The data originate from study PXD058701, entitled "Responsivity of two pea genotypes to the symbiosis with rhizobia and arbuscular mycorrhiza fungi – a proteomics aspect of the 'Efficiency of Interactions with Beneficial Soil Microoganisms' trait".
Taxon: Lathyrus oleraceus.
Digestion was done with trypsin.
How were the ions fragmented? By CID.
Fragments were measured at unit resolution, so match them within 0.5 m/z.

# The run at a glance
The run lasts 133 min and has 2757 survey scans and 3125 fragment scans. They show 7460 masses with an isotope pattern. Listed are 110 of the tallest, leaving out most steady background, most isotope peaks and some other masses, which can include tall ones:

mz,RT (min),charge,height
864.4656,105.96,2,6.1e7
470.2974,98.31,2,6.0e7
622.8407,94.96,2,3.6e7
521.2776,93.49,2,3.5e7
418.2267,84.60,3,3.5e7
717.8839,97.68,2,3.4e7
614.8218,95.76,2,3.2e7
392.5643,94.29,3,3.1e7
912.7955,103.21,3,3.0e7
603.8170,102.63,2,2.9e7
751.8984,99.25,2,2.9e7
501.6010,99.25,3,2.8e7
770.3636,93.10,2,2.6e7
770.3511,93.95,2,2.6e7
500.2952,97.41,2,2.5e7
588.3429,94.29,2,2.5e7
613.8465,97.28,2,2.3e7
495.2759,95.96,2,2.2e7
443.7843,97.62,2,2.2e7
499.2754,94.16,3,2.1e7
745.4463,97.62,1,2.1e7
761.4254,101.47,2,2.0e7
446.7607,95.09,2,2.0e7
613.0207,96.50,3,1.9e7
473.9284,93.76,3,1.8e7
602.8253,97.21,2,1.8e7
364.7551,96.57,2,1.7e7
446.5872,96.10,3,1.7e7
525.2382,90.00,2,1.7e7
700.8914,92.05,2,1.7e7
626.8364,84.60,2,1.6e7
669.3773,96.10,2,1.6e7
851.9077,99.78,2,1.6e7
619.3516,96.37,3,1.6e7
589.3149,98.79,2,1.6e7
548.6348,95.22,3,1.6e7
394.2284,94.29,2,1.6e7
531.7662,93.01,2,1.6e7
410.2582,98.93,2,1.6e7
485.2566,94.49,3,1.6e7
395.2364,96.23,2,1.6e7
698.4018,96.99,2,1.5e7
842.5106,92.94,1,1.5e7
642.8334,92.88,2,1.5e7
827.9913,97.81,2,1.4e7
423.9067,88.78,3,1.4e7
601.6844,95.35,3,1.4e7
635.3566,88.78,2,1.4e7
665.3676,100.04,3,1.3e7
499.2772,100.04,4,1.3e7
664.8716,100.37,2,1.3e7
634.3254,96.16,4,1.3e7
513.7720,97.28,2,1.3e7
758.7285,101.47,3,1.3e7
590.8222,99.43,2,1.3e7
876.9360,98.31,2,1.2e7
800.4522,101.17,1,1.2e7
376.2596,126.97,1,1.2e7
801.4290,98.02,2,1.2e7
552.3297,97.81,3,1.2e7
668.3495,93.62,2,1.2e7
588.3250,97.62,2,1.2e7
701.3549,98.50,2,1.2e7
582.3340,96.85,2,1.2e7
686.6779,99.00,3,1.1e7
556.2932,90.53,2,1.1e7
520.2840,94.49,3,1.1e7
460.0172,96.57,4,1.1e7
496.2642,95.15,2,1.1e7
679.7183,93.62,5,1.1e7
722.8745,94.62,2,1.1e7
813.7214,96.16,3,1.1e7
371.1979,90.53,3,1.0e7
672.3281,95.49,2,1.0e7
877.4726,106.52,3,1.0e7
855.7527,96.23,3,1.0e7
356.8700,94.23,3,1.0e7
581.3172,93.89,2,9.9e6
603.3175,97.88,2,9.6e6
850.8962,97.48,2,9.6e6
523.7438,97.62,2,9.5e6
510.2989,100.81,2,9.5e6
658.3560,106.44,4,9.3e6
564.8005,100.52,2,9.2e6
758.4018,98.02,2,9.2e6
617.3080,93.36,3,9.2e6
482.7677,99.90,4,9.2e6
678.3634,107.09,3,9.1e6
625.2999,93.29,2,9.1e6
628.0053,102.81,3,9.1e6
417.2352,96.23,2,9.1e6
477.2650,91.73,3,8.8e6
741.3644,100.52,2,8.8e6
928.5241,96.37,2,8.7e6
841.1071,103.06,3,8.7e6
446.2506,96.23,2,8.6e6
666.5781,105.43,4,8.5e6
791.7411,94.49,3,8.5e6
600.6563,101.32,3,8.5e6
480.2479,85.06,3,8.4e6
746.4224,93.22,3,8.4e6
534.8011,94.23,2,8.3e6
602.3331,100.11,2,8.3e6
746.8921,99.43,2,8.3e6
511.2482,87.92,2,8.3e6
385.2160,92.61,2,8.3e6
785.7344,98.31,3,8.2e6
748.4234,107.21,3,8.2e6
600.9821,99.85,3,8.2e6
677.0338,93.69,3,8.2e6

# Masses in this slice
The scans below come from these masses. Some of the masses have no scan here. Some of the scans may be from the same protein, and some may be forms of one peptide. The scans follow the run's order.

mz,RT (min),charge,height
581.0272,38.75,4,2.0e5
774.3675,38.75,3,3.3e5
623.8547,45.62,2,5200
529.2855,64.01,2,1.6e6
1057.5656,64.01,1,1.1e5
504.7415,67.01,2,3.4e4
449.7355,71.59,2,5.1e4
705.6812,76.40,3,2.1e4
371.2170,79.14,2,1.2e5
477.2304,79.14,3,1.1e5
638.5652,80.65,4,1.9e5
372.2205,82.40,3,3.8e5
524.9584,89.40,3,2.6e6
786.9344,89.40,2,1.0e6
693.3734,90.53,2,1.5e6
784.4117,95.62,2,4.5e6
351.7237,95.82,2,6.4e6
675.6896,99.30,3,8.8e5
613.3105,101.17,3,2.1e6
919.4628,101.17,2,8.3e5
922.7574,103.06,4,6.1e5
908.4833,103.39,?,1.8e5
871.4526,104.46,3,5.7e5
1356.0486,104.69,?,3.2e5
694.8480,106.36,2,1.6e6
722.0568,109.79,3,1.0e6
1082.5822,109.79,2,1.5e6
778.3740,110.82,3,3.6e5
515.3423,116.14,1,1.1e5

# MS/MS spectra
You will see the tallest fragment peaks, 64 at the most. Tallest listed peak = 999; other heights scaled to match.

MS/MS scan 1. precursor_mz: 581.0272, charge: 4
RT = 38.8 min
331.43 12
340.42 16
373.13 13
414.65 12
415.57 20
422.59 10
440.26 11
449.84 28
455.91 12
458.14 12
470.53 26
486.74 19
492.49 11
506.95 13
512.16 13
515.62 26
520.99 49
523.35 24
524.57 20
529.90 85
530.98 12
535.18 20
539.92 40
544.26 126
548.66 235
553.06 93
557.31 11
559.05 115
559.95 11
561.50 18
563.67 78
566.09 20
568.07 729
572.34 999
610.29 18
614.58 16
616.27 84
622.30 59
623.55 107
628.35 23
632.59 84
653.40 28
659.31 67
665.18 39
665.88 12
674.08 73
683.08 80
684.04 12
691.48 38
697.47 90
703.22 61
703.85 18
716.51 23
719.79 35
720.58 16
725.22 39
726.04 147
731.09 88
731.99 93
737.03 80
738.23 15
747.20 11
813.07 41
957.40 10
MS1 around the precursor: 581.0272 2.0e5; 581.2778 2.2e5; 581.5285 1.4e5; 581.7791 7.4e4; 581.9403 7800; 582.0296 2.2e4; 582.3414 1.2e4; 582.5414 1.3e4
Rank 1: (ac)-ATNEDQKQTESGRHQEVGHK, very strong
Interpreted peaks: {"y10^2+": 568.07, "b19^3+": 726.04, "y10-18^2+": 559.05, "y11-18^2+": 623.55, "y6": 697.47, "b9^2+": 529.90, "y11^2+": 632.59, "y12^2+": 683.08, "y19^3+": 737.03, "b14^2+": 813.07}

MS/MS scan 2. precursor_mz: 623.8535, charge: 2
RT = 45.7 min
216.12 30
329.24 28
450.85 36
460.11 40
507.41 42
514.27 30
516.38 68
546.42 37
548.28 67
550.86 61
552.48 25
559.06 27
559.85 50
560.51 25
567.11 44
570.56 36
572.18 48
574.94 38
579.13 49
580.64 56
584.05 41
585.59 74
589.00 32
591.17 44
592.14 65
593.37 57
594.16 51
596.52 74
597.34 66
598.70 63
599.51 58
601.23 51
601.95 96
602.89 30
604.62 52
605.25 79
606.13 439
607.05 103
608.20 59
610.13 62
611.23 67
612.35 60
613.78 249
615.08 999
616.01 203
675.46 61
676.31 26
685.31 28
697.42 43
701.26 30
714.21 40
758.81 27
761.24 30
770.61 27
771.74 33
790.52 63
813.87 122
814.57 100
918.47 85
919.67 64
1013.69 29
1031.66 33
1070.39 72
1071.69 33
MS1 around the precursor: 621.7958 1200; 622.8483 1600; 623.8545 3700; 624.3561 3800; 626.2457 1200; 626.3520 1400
Rank 1: NTIKDEKIASK, moderate; NTLKDEKIASK, very weak
Mass alone cannot separate the I and L versions.
Interpreted peaks (first sequence): {"prec-18^2+": 615.08, "y8": 918.47, "y7": 790.52, "y6": 675.46, "y5": 546.42, "y9": 1031.66, "b6": 701.26, "b3": 329.24, "y6 13C": 676.31}

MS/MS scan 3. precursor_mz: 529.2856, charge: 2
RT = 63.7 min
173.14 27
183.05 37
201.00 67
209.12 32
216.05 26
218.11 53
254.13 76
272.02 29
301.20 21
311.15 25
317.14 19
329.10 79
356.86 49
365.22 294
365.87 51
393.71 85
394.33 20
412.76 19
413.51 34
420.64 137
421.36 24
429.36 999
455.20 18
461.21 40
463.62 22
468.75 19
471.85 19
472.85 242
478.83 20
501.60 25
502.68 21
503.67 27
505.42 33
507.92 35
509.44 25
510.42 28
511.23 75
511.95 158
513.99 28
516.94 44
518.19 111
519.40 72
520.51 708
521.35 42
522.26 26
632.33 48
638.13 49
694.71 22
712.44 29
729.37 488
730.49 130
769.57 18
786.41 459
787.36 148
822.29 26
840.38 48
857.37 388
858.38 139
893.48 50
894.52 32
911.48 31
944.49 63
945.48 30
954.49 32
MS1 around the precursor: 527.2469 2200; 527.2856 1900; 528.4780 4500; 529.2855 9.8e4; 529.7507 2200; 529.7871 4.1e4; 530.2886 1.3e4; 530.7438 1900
Rank 1: LSAGPNGGSVAK, very strong
Interpreted peaks: {"y10^2+": 429.36, "prec-18^2+": 520.51, "y8": 729.37, "y9": 786.41, "y10": 857.37, "y8^2+": 365.22, "y11^2+": 472.85, "y9 13C": 787.36, "y10 13C": 858.38, "y8 13C": 730.49, "y6": 518.19, "y9^2+": 393.71, "b4": 329.10, "b3-18": 254.13, "y11": 944.49, "y2": 218.11, "b11-18": 893.48, "y7": 632.33, "y5": 461.21, "b2-18": 183.05, "b11": 911.48, "y11 13C": 945.48, "b3": 272.02, "a2": 173.14, "b10-18": 822.29, "b4-18": 311.15, "a4": 301.20, "y3": 317.14}

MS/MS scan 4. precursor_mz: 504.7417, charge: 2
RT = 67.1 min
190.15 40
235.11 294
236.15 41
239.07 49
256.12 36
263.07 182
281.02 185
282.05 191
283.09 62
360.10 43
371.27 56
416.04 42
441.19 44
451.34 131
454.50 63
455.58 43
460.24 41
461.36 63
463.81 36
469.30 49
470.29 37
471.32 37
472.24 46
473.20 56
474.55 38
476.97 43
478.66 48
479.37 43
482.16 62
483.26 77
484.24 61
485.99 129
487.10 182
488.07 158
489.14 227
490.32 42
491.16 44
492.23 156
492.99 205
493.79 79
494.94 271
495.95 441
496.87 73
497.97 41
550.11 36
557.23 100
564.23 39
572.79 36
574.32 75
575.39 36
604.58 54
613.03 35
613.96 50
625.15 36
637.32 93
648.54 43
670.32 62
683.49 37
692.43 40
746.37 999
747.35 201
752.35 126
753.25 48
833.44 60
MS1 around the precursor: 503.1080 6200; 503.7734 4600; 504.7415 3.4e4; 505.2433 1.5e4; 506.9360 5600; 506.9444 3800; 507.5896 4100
Rank 1: YVGDDVNAR, strong
Interpreted peaks: {"y7": 746.37, "prec-18^2+": 495.95, "a2": 235.11, "y7 13C": 747.35, "b2": 263.07, "y5-17": 557.23, "y5": 574.32, "y3": 360.10, "y5 13C": 575.39, "b5": 550.11}

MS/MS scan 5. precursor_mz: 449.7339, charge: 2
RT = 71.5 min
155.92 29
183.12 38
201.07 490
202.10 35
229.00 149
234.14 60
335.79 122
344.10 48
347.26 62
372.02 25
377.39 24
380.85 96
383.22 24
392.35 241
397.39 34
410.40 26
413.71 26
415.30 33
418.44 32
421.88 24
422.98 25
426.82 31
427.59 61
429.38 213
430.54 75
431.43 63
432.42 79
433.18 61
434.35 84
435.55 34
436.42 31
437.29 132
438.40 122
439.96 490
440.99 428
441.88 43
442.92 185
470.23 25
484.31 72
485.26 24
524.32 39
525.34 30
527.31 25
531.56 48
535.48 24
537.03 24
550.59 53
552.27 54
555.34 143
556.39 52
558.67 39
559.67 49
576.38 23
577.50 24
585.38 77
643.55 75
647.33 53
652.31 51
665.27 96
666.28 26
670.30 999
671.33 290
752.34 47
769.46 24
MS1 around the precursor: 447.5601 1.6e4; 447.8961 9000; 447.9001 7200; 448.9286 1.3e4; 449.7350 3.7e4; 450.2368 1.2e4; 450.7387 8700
Rank 1: DIDAHLSK, very strong
Interpreted peaks: {"y6": 670.30, "a2": 201.07, "y6 13C": 671.33, "y7^2+": 392.35, "b2": 229.00, "y5": 555.34, "y6^2+": 335.79, "b6": 665.27, "y4": 484.31, "y3": 347.26, "y2": 234.14, "b5": 552.27, "b6-18": 647.33, "y5 13C": 556.39, "y6-18": 652.31, "b3": 344.10, "b7": 752.34, "b4": 415.30, "b6 13C": 666.28, "y4 13C": 485.26}

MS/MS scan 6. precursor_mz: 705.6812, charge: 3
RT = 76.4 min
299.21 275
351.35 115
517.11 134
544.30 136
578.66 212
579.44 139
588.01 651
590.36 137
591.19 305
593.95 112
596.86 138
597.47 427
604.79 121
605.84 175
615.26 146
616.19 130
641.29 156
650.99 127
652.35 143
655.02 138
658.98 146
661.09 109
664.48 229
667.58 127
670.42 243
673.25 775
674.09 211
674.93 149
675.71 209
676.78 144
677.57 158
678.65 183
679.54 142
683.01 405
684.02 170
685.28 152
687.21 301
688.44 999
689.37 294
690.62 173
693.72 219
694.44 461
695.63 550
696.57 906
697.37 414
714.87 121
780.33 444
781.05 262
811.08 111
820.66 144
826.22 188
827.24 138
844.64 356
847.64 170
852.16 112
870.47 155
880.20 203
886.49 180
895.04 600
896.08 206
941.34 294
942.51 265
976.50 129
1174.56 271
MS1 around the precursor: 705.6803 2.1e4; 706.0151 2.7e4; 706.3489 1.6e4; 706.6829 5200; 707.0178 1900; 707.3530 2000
Rank 1: YYTKGDAAAPTEEQLKSDK, very strong
Interpreted peaks: {"y10^2+": 588.01, "y17^2+": 895.04, "y13^2+": 694.44, "y15^2+": 780.33, "y17^3+": 597.47, "y16^2+": 844.64, "b9": 941.34, "a2": 299.21, "y10": 1174.56, "y7": 847.64, "b8": 870.47, "y12^2+": 658.98, "y5": 590.36, "y8 or y18^2+": 976.50, "b15-18^2+": 811.08}

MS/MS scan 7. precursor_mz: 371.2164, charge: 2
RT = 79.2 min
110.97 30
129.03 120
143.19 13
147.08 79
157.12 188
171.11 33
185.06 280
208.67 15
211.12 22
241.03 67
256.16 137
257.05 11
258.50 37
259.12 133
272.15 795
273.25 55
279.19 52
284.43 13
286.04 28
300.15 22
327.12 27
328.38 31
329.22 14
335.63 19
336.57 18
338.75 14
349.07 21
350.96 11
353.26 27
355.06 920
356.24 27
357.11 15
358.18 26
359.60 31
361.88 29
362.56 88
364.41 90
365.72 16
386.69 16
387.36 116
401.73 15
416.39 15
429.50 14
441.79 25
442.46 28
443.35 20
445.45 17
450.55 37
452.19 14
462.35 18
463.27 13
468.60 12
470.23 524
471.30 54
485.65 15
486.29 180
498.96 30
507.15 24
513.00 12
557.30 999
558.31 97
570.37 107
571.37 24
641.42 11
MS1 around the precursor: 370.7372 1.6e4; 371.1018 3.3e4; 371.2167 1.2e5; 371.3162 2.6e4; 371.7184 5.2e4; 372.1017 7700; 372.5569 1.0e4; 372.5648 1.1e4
Rank 1: ALAVDPR, strong
Interpreted peaks: {"y5": 557.30, "b4": 355.06, "y2": 272.15, "b5": 470.23, "b2": 185.06, "a2 or y1-18": 157.12, "y4": 486.29, "b3": 256.16, "y3": 387.36, "y5 13C": 558.31, "b5 13C": 471.30, "y5^2+": 279.19, "b4 13C": 356.24}

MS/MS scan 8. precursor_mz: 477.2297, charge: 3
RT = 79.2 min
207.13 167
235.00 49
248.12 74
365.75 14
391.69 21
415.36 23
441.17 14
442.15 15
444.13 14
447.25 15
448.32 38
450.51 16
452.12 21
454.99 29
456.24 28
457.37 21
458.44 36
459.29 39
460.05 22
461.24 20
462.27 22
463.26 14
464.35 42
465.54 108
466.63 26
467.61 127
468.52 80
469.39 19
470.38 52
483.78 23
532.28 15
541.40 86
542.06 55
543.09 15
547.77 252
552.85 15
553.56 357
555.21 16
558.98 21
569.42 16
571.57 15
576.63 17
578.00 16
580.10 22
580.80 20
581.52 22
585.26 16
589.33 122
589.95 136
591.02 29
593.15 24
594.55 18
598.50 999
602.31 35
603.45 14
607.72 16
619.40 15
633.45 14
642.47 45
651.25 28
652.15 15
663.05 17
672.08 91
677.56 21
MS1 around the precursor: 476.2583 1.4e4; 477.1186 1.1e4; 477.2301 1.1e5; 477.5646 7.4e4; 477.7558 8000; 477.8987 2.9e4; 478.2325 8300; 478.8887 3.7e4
Rank 1: SFNDHVKYYEK, very strong
Interpreted peaks: {"y9^2+": 598.50, "a2": 207.13, "y9-18^2+": 589.33, "y10^2+": 672.08, "y8^2+": 541.40, "b2": 235.00, "b10^2+": 642.47, "y4": 602.31, "y7^2+": 483.78, "y4 13C": 603.45}

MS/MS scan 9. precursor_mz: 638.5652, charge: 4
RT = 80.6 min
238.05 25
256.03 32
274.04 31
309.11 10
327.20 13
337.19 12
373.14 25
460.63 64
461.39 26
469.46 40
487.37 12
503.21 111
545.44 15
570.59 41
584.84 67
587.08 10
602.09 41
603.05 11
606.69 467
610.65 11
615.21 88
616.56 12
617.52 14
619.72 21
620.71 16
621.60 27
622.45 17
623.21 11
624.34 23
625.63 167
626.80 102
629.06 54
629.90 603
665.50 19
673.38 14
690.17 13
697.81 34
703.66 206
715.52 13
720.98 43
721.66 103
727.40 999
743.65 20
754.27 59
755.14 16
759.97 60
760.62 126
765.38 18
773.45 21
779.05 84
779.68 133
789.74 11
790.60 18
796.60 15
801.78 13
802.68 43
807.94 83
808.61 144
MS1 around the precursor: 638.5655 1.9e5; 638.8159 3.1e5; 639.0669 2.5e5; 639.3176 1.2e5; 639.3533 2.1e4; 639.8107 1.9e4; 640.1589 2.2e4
Rank 1: (ac)-SSGVANNEEDKKPTDQGGAHINLK, very strong
Interpreted peaks: {"y20^3+": 727.40, "y19^3+": 703.66, "y12^2+": 625.63, "y14^3+": 503.21, "y22^3+": 779.05, "b15^2+": 807.94, "b3-18": 256.03, "b3": 274.04, "b4": 373.14, "y5": 624.34}

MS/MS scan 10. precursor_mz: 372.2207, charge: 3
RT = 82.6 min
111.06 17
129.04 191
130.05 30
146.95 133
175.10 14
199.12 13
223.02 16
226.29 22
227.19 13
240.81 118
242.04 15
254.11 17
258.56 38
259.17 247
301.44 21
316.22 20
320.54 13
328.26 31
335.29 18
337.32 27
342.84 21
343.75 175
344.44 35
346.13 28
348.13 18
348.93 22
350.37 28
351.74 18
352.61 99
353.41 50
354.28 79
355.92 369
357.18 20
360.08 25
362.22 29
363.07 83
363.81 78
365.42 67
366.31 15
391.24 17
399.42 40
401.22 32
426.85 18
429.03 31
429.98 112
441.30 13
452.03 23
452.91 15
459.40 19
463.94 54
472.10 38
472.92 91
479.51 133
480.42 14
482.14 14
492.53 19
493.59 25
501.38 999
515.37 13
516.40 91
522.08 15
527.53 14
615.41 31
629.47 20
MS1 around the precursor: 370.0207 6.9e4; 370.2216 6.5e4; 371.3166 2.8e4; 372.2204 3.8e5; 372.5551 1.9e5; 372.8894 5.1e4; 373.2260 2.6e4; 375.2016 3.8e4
Rank 1: none found

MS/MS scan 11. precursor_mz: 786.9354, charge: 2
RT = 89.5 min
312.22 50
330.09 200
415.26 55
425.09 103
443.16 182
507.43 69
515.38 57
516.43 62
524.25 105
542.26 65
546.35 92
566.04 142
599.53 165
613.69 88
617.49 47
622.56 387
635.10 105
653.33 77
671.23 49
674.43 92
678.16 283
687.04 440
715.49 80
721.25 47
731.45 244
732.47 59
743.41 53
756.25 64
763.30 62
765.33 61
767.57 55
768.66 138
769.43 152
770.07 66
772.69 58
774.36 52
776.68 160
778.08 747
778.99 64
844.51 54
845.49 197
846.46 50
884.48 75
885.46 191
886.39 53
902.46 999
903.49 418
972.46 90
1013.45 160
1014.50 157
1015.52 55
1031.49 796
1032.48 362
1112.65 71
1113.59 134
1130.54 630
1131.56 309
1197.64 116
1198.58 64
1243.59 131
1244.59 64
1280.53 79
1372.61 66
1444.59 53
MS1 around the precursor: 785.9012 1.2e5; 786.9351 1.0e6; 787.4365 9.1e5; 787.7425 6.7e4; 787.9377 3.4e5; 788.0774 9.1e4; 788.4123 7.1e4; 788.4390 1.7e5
Rank 1: SIEIVEGNGGAGTIKK, very strong
Interpreted peaks: {"y10": 902.46, "y11": 1031.49, "prec-18^2+": 778.08, "y12": 1130.54, "y14^2+": 687.04, "y10 13C": 903.49, "y13^2+": 622.56, "y11 13C": 1032.48, "y12 13C": 1131.56, "y8": 731.45, "b3": 330.09, "y9": 845.49, "y10-17": 885.46, "b4": 443.16, "y11-18": 1013.45, "y12^2+": 566.04, "y12-17": 1113.59, "y13": 1243.59, "b5-18": 524.25, "b4-18": 425.09, "y5": 546.35, "y7": 674.43, "b14-18": 1280.53, "b6-18": 653.33, "y10-18": 884.48, "y12-18": 1112.65, "y14": 1372.61, "b5": 542.26, "y13 13C": 1244.59, "y11^2+": 516.43, "y8 13C": 732.47, "a4": 415.26, "y10-17 13C": 886.39, "y15^2+": 743.41, "y9 13C": 846.46, "b3-18": 312.22, "b6": 671.23, "y6": 617.49}

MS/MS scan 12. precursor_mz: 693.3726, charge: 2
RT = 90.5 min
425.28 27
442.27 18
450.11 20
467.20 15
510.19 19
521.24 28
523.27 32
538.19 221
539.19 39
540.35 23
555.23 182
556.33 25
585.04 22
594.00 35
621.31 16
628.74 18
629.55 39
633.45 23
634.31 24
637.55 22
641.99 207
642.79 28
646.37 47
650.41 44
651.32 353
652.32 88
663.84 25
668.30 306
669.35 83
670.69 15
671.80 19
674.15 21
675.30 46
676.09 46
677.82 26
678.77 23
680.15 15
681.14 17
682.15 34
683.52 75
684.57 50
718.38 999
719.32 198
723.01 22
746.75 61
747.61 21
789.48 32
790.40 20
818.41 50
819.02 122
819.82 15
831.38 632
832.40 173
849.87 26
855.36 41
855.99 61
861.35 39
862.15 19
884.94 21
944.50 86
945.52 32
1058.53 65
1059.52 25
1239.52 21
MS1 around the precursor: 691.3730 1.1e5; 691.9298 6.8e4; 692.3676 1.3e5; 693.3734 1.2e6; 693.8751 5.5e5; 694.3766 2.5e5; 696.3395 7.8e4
Rank 1: GAAQNIIPSSTGAAK, very strong
Interpreted peaks: {"y8": 718.38, "y9": 831.38, "b7-17": 651.32, "b7": 668.30, "b6-17": 538.19, "y8 13C": 719.32, "b6": 555.23, "y9 13C": 832.40, "b7-17 13C": 652.32, "y10": 944.50, "b7 13C": 669.35, "y11": 1058.53, "b7-18": 650.41, "b6-17 13C": 539.19, "y10 13C": 945.52, "b5-17": 425.28, "y11 13C": 1059.52, "b6 13C": 556.33}

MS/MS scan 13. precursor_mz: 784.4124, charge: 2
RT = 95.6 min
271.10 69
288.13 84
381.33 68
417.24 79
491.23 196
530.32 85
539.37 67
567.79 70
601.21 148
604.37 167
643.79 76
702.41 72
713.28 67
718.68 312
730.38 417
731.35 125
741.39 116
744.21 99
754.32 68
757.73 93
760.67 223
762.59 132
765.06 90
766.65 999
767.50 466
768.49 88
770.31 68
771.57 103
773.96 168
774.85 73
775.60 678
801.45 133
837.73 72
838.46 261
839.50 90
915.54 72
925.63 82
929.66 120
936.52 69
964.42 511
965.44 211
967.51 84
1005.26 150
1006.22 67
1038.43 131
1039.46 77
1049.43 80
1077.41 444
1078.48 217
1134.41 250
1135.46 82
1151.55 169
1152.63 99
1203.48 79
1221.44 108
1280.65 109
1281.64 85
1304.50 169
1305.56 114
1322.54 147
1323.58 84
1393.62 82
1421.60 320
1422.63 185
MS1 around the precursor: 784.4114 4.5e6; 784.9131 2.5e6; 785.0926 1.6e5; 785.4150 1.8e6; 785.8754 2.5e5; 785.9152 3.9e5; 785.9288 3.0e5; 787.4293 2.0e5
Rank 1: MREIAEAYLGSTVK, very strong
Interpreted peaks: {"prec-18^2+": 775.60, "b8": 964.42, "b9": 1077.41, "b6": 730.38, "b13": 1421.60, "y13^2+": 718.68, "y8": 838.46, "b10": 1134.41, "b9 13C": 1078.48, "b8 13C": 965.44, "y5": 491.23, "b13 13C": 1422.63, "b12-18": 1304.50, "y11": 1151.55, "y6": 604.37, "b5": 601.21, "b12": 1322.54, "b7": 801.45, "y10": 1038.43, "b6 13C": 731.35, "y12": 1280.65, "b11": 1221.44, "y11 13C": 1152.63, "y8 13C": 839.50, "b4": 530.32, "y12 13C": 1281.64, "y9": 967.51, "b2": 288.13, "b12 13C": 1323.58, "b10 13C": 1135.46, "a13": 1393.62, "a9": 1049.43, "b11-18": 1203.48, "y10 13C": 1039.46, "a8": 936.52, "b2-17": 271.10, "b6-17": 713.28, "b9^2+": 539.37}

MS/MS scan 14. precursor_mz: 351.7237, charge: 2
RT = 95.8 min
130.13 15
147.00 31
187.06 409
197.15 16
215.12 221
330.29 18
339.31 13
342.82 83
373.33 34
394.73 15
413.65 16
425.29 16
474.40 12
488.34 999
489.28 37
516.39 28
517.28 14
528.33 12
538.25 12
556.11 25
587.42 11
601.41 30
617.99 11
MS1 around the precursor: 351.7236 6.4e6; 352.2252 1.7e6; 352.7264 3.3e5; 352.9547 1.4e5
Rank 1: unknown

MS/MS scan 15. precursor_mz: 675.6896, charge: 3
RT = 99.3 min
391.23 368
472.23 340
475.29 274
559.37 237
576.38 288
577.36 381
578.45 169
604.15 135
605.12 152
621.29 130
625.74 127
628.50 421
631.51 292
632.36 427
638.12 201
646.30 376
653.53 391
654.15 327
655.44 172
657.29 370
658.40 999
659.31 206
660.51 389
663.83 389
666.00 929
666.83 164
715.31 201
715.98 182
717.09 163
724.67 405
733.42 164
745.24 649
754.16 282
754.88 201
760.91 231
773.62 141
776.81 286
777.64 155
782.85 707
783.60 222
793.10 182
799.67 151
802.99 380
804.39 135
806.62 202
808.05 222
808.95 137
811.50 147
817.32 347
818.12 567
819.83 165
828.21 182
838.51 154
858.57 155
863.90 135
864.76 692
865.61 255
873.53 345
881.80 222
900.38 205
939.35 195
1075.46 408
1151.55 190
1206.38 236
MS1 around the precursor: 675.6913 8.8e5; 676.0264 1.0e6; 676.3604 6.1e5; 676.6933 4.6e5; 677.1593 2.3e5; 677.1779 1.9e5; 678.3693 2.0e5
Rank 1: RISDSSVQSDMKLWPFK via the M+1 peak, strong
Interpreted peaks: {"b7": 745.24, "b10": 1075.46, "b13^2+": 724.67, "y4": 577.36, "b6": 646.30, "y3": 391.23, "b14^2+": 817.32, "b8": 873.53, "b4": 472.23, "y9^2+": 576.38, "y13^2+": 776.81, "y7^2+": 475.29, "b5 or y4-18": 559.37, "b13-18^2+": 715.31, "b16^2+": 939.35, "y9": 1151.55, "y4 13C": 578.45, "y12^2+": 733.42}

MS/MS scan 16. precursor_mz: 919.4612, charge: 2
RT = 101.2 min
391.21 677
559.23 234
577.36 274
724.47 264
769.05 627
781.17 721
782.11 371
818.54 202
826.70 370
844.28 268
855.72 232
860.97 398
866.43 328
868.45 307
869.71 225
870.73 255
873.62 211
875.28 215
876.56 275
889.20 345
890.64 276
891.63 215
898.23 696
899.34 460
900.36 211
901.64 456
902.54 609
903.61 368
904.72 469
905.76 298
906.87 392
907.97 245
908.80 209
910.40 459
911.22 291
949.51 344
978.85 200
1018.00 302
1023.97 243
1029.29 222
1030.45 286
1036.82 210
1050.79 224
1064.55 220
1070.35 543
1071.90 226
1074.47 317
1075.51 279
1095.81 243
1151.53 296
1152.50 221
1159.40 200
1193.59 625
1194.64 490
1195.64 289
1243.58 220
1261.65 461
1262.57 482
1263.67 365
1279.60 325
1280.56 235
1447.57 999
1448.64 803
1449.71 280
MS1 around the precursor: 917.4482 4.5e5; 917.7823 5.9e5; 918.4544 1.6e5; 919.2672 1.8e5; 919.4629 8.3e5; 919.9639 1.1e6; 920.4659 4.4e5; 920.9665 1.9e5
Rank 1: VSDASVQSDMKLWPFK, very strong
Interpreted peaks: {"b13": 1447.57, "b13 13C": 1448.64, "y3": 391.21, "y13^2+": 769.05, "b12": 1261.65, "prec-18^2+": 910.40, "y14^2+": 826.70, "b9": 889.20, "y7": 949.51, "y10": 1279.60, "y9": 1151.53, "y4": 577.36, "b13^2+ or y12-18^2+": 724.47, "y10 13C": 1280.56, "b6": 559.23, "y9 13C": 1152.50, "y8": 1064.55, "b12-18": 1243.58, "y6": 818.54}

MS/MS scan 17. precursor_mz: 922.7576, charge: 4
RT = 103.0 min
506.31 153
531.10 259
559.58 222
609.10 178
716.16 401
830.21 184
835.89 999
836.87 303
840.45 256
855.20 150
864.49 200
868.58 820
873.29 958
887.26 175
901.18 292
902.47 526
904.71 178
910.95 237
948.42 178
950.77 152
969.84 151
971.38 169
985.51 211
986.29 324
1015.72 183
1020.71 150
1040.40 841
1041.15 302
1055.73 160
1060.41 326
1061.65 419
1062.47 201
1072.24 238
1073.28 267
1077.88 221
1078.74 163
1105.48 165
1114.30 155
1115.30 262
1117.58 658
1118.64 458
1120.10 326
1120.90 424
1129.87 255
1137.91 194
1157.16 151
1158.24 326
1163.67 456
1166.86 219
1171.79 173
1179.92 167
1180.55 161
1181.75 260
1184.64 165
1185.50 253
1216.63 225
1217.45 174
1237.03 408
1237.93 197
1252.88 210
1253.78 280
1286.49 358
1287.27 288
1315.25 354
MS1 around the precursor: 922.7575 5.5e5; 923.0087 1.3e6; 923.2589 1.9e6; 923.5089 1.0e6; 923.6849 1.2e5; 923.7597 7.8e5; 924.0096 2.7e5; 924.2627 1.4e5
Rank 1: SLEQIYLHSLPIKEHQIIDTLVGPTLKDEVMK, very strong
Interpreted peaks: {"y22^3+": 835.89, "y23^3+": 873.29, "y10": 1117.58, "y24^3+": 902.47, "y10 13C": 1118.64, "y30^3+": 1163.67, "b28^3+": 1061.65, "b21^2+": 1237.03, "b22^2+": 1286.49, "y9": 1060.41, "b19^2+": 1129.87, "b18^2+": 1072.24, "y11": 1216.63, "y10^2+": 559.58, "y28^3+": 1077.88, "y22^2+": 1252.88, "b17^2+": 1015.72, "y11^2+": 609.10, "y11 13C": 1217.45, "b10": 1184.64, "b20^2+": 1180.55, "y4": 506.31, "y17^2+": 950.77}

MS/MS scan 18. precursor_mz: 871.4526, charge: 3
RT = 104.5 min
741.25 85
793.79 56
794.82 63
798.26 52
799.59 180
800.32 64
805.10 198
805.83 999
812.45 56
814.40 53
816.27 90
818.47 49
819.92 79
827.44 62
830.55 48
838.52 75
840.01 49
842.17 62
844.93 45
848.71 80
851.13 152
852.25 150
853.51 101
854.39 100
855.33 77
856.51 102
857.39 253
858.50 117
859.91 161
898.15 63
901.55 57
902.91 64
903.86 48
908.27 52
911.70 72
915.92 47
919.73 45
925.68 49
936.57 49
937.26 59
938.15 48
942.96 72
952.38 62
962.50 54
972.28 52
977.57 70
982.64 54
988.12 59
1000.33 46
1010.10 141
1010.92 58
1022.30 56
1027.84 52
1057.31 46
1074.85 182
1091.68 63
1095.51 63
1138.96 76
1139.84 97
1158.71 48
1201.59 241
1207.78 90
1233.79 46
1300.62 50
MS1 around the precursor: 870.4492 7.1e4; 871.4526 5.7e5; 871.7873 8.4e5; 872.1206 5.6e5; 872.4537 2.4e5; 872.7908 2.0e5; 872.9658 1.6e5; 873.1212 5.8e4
Rank 1: VVHEEFGIIEGLMTTVHATTATQK, very strong
Interpreted peaks: {"y22^3+": 805.83, "y8": 857.39, "y20^2+ or b20-18^2+": 1074.85, "y19^2+": 1010.10, "y8 13C": 858.50, "y22^2+": 1207.78, "b6": 741.25, "b7": 798.26, "y11": 1158.71}

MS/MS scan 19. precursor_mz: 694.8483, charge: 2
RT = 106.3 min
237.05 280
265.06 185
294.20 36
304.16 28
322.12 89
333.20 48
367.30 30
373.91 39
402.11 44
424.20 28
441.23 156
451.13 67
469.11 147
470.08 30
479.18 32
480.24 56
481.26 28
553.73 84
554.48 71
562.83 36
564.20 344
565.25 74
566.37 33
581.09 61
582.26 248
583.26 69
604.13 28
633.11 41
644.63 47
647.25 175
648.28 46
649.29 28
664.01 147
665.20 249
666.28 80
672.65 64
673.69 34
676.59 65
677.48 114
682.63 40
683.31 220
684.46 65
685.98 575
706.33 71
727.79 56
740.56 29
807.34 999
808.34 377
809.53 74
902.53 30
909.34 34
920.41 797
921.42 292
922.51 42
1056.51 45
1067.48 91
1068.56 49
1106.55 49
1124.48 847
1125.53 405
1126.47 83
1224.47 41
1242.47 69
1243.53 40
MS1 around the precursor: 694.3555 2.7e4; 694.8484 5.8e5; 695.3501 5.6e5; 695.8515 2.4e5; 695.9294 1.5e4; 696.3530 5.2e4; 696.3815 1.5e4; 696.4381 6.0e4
Rank 1: TYGFLTPEFWK, very strong
Interpreted peaks: {"y6": 807.34, "y9": 1124.48, "y7": 920.41, "prec-18^2+": 685.98, "y9 13C": 1125.53, "y6 13C": 808.34, "b5-18": 564.20, "y7 13C": 921.42, "a2": 237.05, "b6-18": 665.20, "b5": 582.26, "b6": 683.31, "b2": 265.06, "a4": 441.23, "b4": 469.11, "y8": 1067.48, "b3": 322.12, "y9-18^2+": 553.73, "b6-18 13C": 666.28, "b5-18 13C": 565.25, "y5": 706.33, "b10": 1242.47, "b5 13C": 583.26, "b4-18": 451.13, "b6 13C": 684.46, "y3": 480.24, "y8 13C": 1068.56, "y9-18": 1106.55, "y2": 333.20, "b9": 1056.51, "b10-18": 1224.47, "b10 13C": 1243.53, "a3": 294.20, "y9^2+": 562.83, "b8": 909.34, "b4 13C": 470.08, "b3-18": 304.16}

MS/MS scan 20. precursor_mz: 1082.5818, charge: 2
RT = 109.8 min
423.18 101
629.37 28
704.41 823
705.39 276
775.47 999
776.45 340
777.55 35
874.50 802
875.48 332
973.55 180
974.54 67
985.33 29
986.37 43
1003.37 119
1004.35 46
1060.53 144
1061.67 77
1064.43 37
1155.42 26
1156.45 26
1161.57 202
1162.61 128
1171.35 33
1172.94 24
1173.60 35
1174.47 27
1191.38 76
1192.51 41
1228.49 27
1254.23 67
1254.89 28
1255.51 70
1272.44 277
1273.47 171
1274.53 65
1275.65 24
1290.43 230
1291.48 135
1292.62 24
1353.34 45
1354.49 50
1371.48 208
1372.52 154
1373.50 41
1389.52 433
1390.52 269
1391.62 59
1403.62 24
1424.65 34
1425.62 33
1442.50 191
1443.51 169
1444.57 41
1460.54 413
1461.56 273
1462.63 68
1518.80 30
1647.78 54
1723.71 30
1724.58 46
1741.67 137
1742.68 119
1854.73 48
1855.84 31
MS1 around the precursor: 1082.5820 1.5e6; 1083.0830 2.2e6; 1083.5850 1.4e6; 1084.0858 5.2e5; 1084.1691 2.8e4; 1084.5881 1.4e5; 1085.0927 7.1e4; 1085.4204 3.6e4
Rank 1: GVFNVEDEITSVVAPAILYK, very strong
Interpreted peaks: {"y7": 775.47, "y6": 704.41, "y8": 874.50, "b13": 1389.52, "b14": 1460.54, "y7 13C": 776.45, "y8 13C": 875.48, "b12-18": 1272.44, "y6 13C": 705.39, "b14 13C": 1461.56, "b13 13C": 1390.52, "b12": 1290.43, "b13-18": 1371.48, "y11": 1161.57, "b14-18": 1442.50, "y9": 973.55, "b14-18 13C": 1443.51, "y10": 1060.53, "b17": 1741.67, "b12 13C": 1291.48, "y11 13C": 1162.61, "b17 13C": 1742.68, "b9": 1003.37, "y3": 423.18, "y10 13C": 1061.67, "b11": 1191.38, "y9 13C": 974.54, "y15": 1647.78, "b18": 1854.73, "b9 13C": 1004.35, "b9-17": 986.37, "b11 13C": 1192.51, "b11-18": 1173.60, "b18 13C": 1855.84, "b17-18": 1723.71, "y14": 1518.80, "b9-18": 985.33, "y13": 1403.62}

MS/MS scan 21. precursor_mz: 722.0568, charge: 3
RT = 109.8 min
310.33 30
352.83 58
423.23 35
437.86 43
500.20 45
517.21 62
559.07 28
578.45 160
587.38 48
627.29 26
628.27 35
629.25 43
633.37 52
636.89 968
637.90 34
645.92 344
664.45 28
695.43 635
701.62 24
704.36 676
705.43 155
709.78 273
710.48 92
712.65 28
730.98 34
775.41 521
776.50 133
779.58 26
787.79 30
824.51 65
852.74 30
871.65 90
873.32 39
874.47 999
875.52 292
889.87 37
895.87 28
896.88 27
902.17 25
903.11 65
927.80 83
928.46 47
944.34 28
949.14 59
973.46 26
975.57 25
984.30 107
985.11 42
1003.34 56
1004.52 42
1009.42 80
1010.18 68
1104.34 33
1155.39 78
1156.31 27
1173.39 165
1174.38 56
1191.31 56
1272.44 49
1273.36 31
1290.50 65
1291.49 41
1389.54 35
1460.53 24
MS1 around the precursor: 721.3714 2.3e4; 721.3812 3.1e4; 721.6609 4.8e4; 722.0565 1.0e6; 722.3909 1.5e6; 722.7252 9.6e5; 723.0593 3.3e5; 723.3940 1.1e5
Same neutral mass as scan 20, at another charge and at about the same time. The peaks in common include that scan's b12, b13, b14, y3, y6, y7, y8 and y9.
Rank 1: GVFNVEDEITSVVAPAILYK, very strong
Interpreted peaks: {"y8": 874.47, "b12-18^2+": 636.89, "y6": 704.36, "b13^2+": 695.43, "y7": 775.41, "b12^2+": 645.92, "y8 13C": 875.52, "b11-18": 1173.39, "y6 13C": 705.43, "y7 13C": 776.50, "b17^2+": 871.65, "b18^2+": 927.80, "b19^2+": 1009.42, "b12": 1290.50, "y15^2+": 824.51, "b5": 517.21, "b9": 1003.34, "b11-18 13C": 1174.38, "b5-17": 500.20, "y8^2+": 437.86, "b12 13C": 1291.49, "b8-17": 873.32, "b13": 1389.54, "b6-18": 628.27, "y3": 423.23, "b14^2+": 730.98, "b10": 1104.34, "y9": 973.46, "b14": 1460.53}

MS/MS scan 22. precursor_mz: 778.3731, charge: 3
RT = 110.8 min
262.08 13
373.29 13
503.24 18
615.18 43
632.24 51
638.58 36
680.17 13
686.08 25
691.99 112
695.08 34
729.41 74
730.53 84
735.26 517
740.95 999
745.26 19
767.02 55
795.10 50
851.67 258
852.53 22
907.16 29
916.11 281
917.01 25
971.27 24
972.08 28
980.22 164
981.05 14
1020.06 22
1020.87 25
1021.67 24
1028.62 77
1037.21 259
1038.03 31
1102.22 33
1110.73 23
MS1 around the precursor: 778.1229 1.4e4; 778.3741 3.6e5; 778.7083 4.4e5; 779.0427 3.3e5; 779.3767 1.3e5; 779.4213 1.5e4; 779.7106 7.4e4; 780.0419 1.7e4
Rank 1: (ac)-AFNQELEAITQAFSGHGVDEK, very strong
Interpreted peaks: {"y20^3+": 740.95, "y17^2+": 916.11, "y19^2+": 1037.21, "y16^2+": 851.67, "y18^2+": 980.22, "y19^3+": 691.99, "y14^2+": 730.53, "b5": 632.24, "y15^2+": 795.10, "b5-17": 615.18, "y12^2+": 638.58, "y13^2+": 695.08, "y17-18^2+": 907.16, "b18^2+": 972.08, "y20^2+": 1110.73, "b6": 745.26, "b4": 503.24}

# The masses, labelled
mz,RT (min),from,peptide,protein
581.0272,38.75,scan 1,(ac)-ATNEDQKQTESGRHQEVGHK,caffeoyl-CoA O-methyltransferase (A0A9D4VQD5)
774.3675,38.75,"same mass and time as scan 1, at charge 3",(ac)-ATNEDQKQTESGRHQEVGHK,caffeoyl-CoA O-methyltransferase (A0A9D4VQD5)
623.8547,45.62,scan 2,NTIKDEKIASK (I or L uncertain),a variant or close relative of Mediator of RNA polymerase II transcription subunit 37c (A0A9D4XTA7)
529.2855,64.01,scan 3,LSAGPNGGSVAK,a variant or close relative of Disease resistance response protein Pi176 (P13239)
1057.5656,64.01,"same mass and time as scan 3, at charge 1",LSAGPNGGSVAK,a variant or close relative of Disease resistance response protein Pi176 (P13239)
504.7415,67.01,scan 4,YVGDDVNAR,Annexin (A0A9D4XMD3)
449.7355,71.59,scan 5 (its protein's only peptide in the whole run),DIDAHLSK,Bet v I/Major latex protein domain-containing protein (A0A9D4XL08) (rests on one peptide)
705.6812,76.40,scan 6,YYTKGDAAAPTEEQLKSDK,Disease resistance response protein Pi176 (P13239)
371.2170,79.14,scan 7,ALAVDPR,caffeoyl-CoA O-methyltransferase (A0A9D4VQD5)
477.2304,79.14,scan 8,SFNDHVKYYEK,Annexin (A0A9D4XMD3)
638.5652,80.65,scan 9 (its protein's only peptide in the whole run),(ac)-SSGVANNEEDKKPTDQGGAHINLK,Small ubiquitin- modifier 1 (A0A9D5AKP3) (rests on one peptide)
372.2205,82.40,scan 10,unknown,-
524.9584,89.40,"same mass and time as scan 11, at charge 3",SIEIVEGNGGAGTIKK,Disease resistance response protein Pi176 (P13239) (or a close relative)
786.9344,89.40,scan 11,SIEIVEGNGGAGTIKK,Disease resistance response protein Pi176 (P13239) (or a close relative)
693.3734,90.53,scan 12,GAAQNIIPSSTGAAK,Glyceraldehyde-3-phosphate dehydrogenase (A0A9D5BDK3)
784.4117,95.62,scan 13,MREIAEAYLGSTVK,a variant or close relative of Mediator of RNA polymerase II transcription subunit 37c (A0A9D4XTA7)
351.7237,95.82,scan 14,unknown,-
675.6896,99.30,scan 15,RISDSSVQSDMKLWPFK via the M+1 peak,a variant or close relative of Mediator of RNA polymerase II transcription subunit 37c (A0A9D4XTA7)
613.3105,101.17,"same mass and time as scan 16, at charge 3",VSDASVQSDMKLWPFK,Mediator of RNA polymerase II transcription subunit 37c (A0A9D4XTA7)
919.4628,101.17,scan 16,VSDASVQSDMKLWPFK,Mediator of RNA polymerase II transcription subunit 37c (A0A9D4XTA7)
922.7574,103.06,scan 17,SLEQIYLHSLPIKEHQIIDTLVGPTLKDEVMK,Small ribosomal subunit protein uS5 (A0A9D4W535)
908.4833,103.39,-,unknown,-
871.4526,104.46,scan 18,VVHEEFGIIEGLMTTVHATTATQK,Glyceraldehyde-3-phosphate dehydrogenase (A0A9D5BDK3)
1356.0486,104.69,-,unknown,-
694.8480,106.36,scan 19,TYGFLTPEFWK,Small ribosomal subunit protein uS5 (A0A9D4W535)
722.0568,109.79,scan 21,GVFNVEDEITSVVAPAILYK,Disease resistance response protein Pi176 (P13239) (or a close relative)
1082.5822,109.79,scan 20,GVFNVEDEITSVVAPAILYK,Disease resistance response protein Pi176 (P13239) (or a close relative)
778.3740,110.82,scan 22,(ac)-AFNQELEAITQAFSGHGVDEK,Annexin D4 (A0A9D4XJM4)
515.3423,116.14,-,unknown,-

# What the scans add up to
- Scans 1 and 7: 2 peptides of caffeoyl-CoA O-methyltransferase (KIW84_073245, A0A9D4VQD5). These scans cover residues 2-21 and 222-228 of its 247 residues.
- Scans 2, 13, 15 and 16: 4 peptides of Mediator of RNA polymerase II transcription subunit 37c (KIW84_031828, A0A9D4XTA7) or of its close relatives.
- Scans 3, 6, 11, 20 and 21: 4 peptides of Disease resistance response protein Pi176 (P13239) or of its close relatives.
- Scans 4 and 8: 2 peptides of Annexin (KIW84_044884, A0A9D4XMD3). These scans cover residues 156-164 and 236-246 of its 313 residues.
- Scans 12 and 18: 2 peptides of Glyceraldehyde-3-phosphate dehydrogenase (KIW84_010293, A0A9D5BDK3). These scans cover residues 244-267 and 282-296 of its 419 residues.
- Scans 17 and 19: 2 peptides of Small ribosomal subunit protein uS5 (KIW84_061277, A0A9D4W535). These scans cover residues 64-95 and 234-244 of its 277 residues.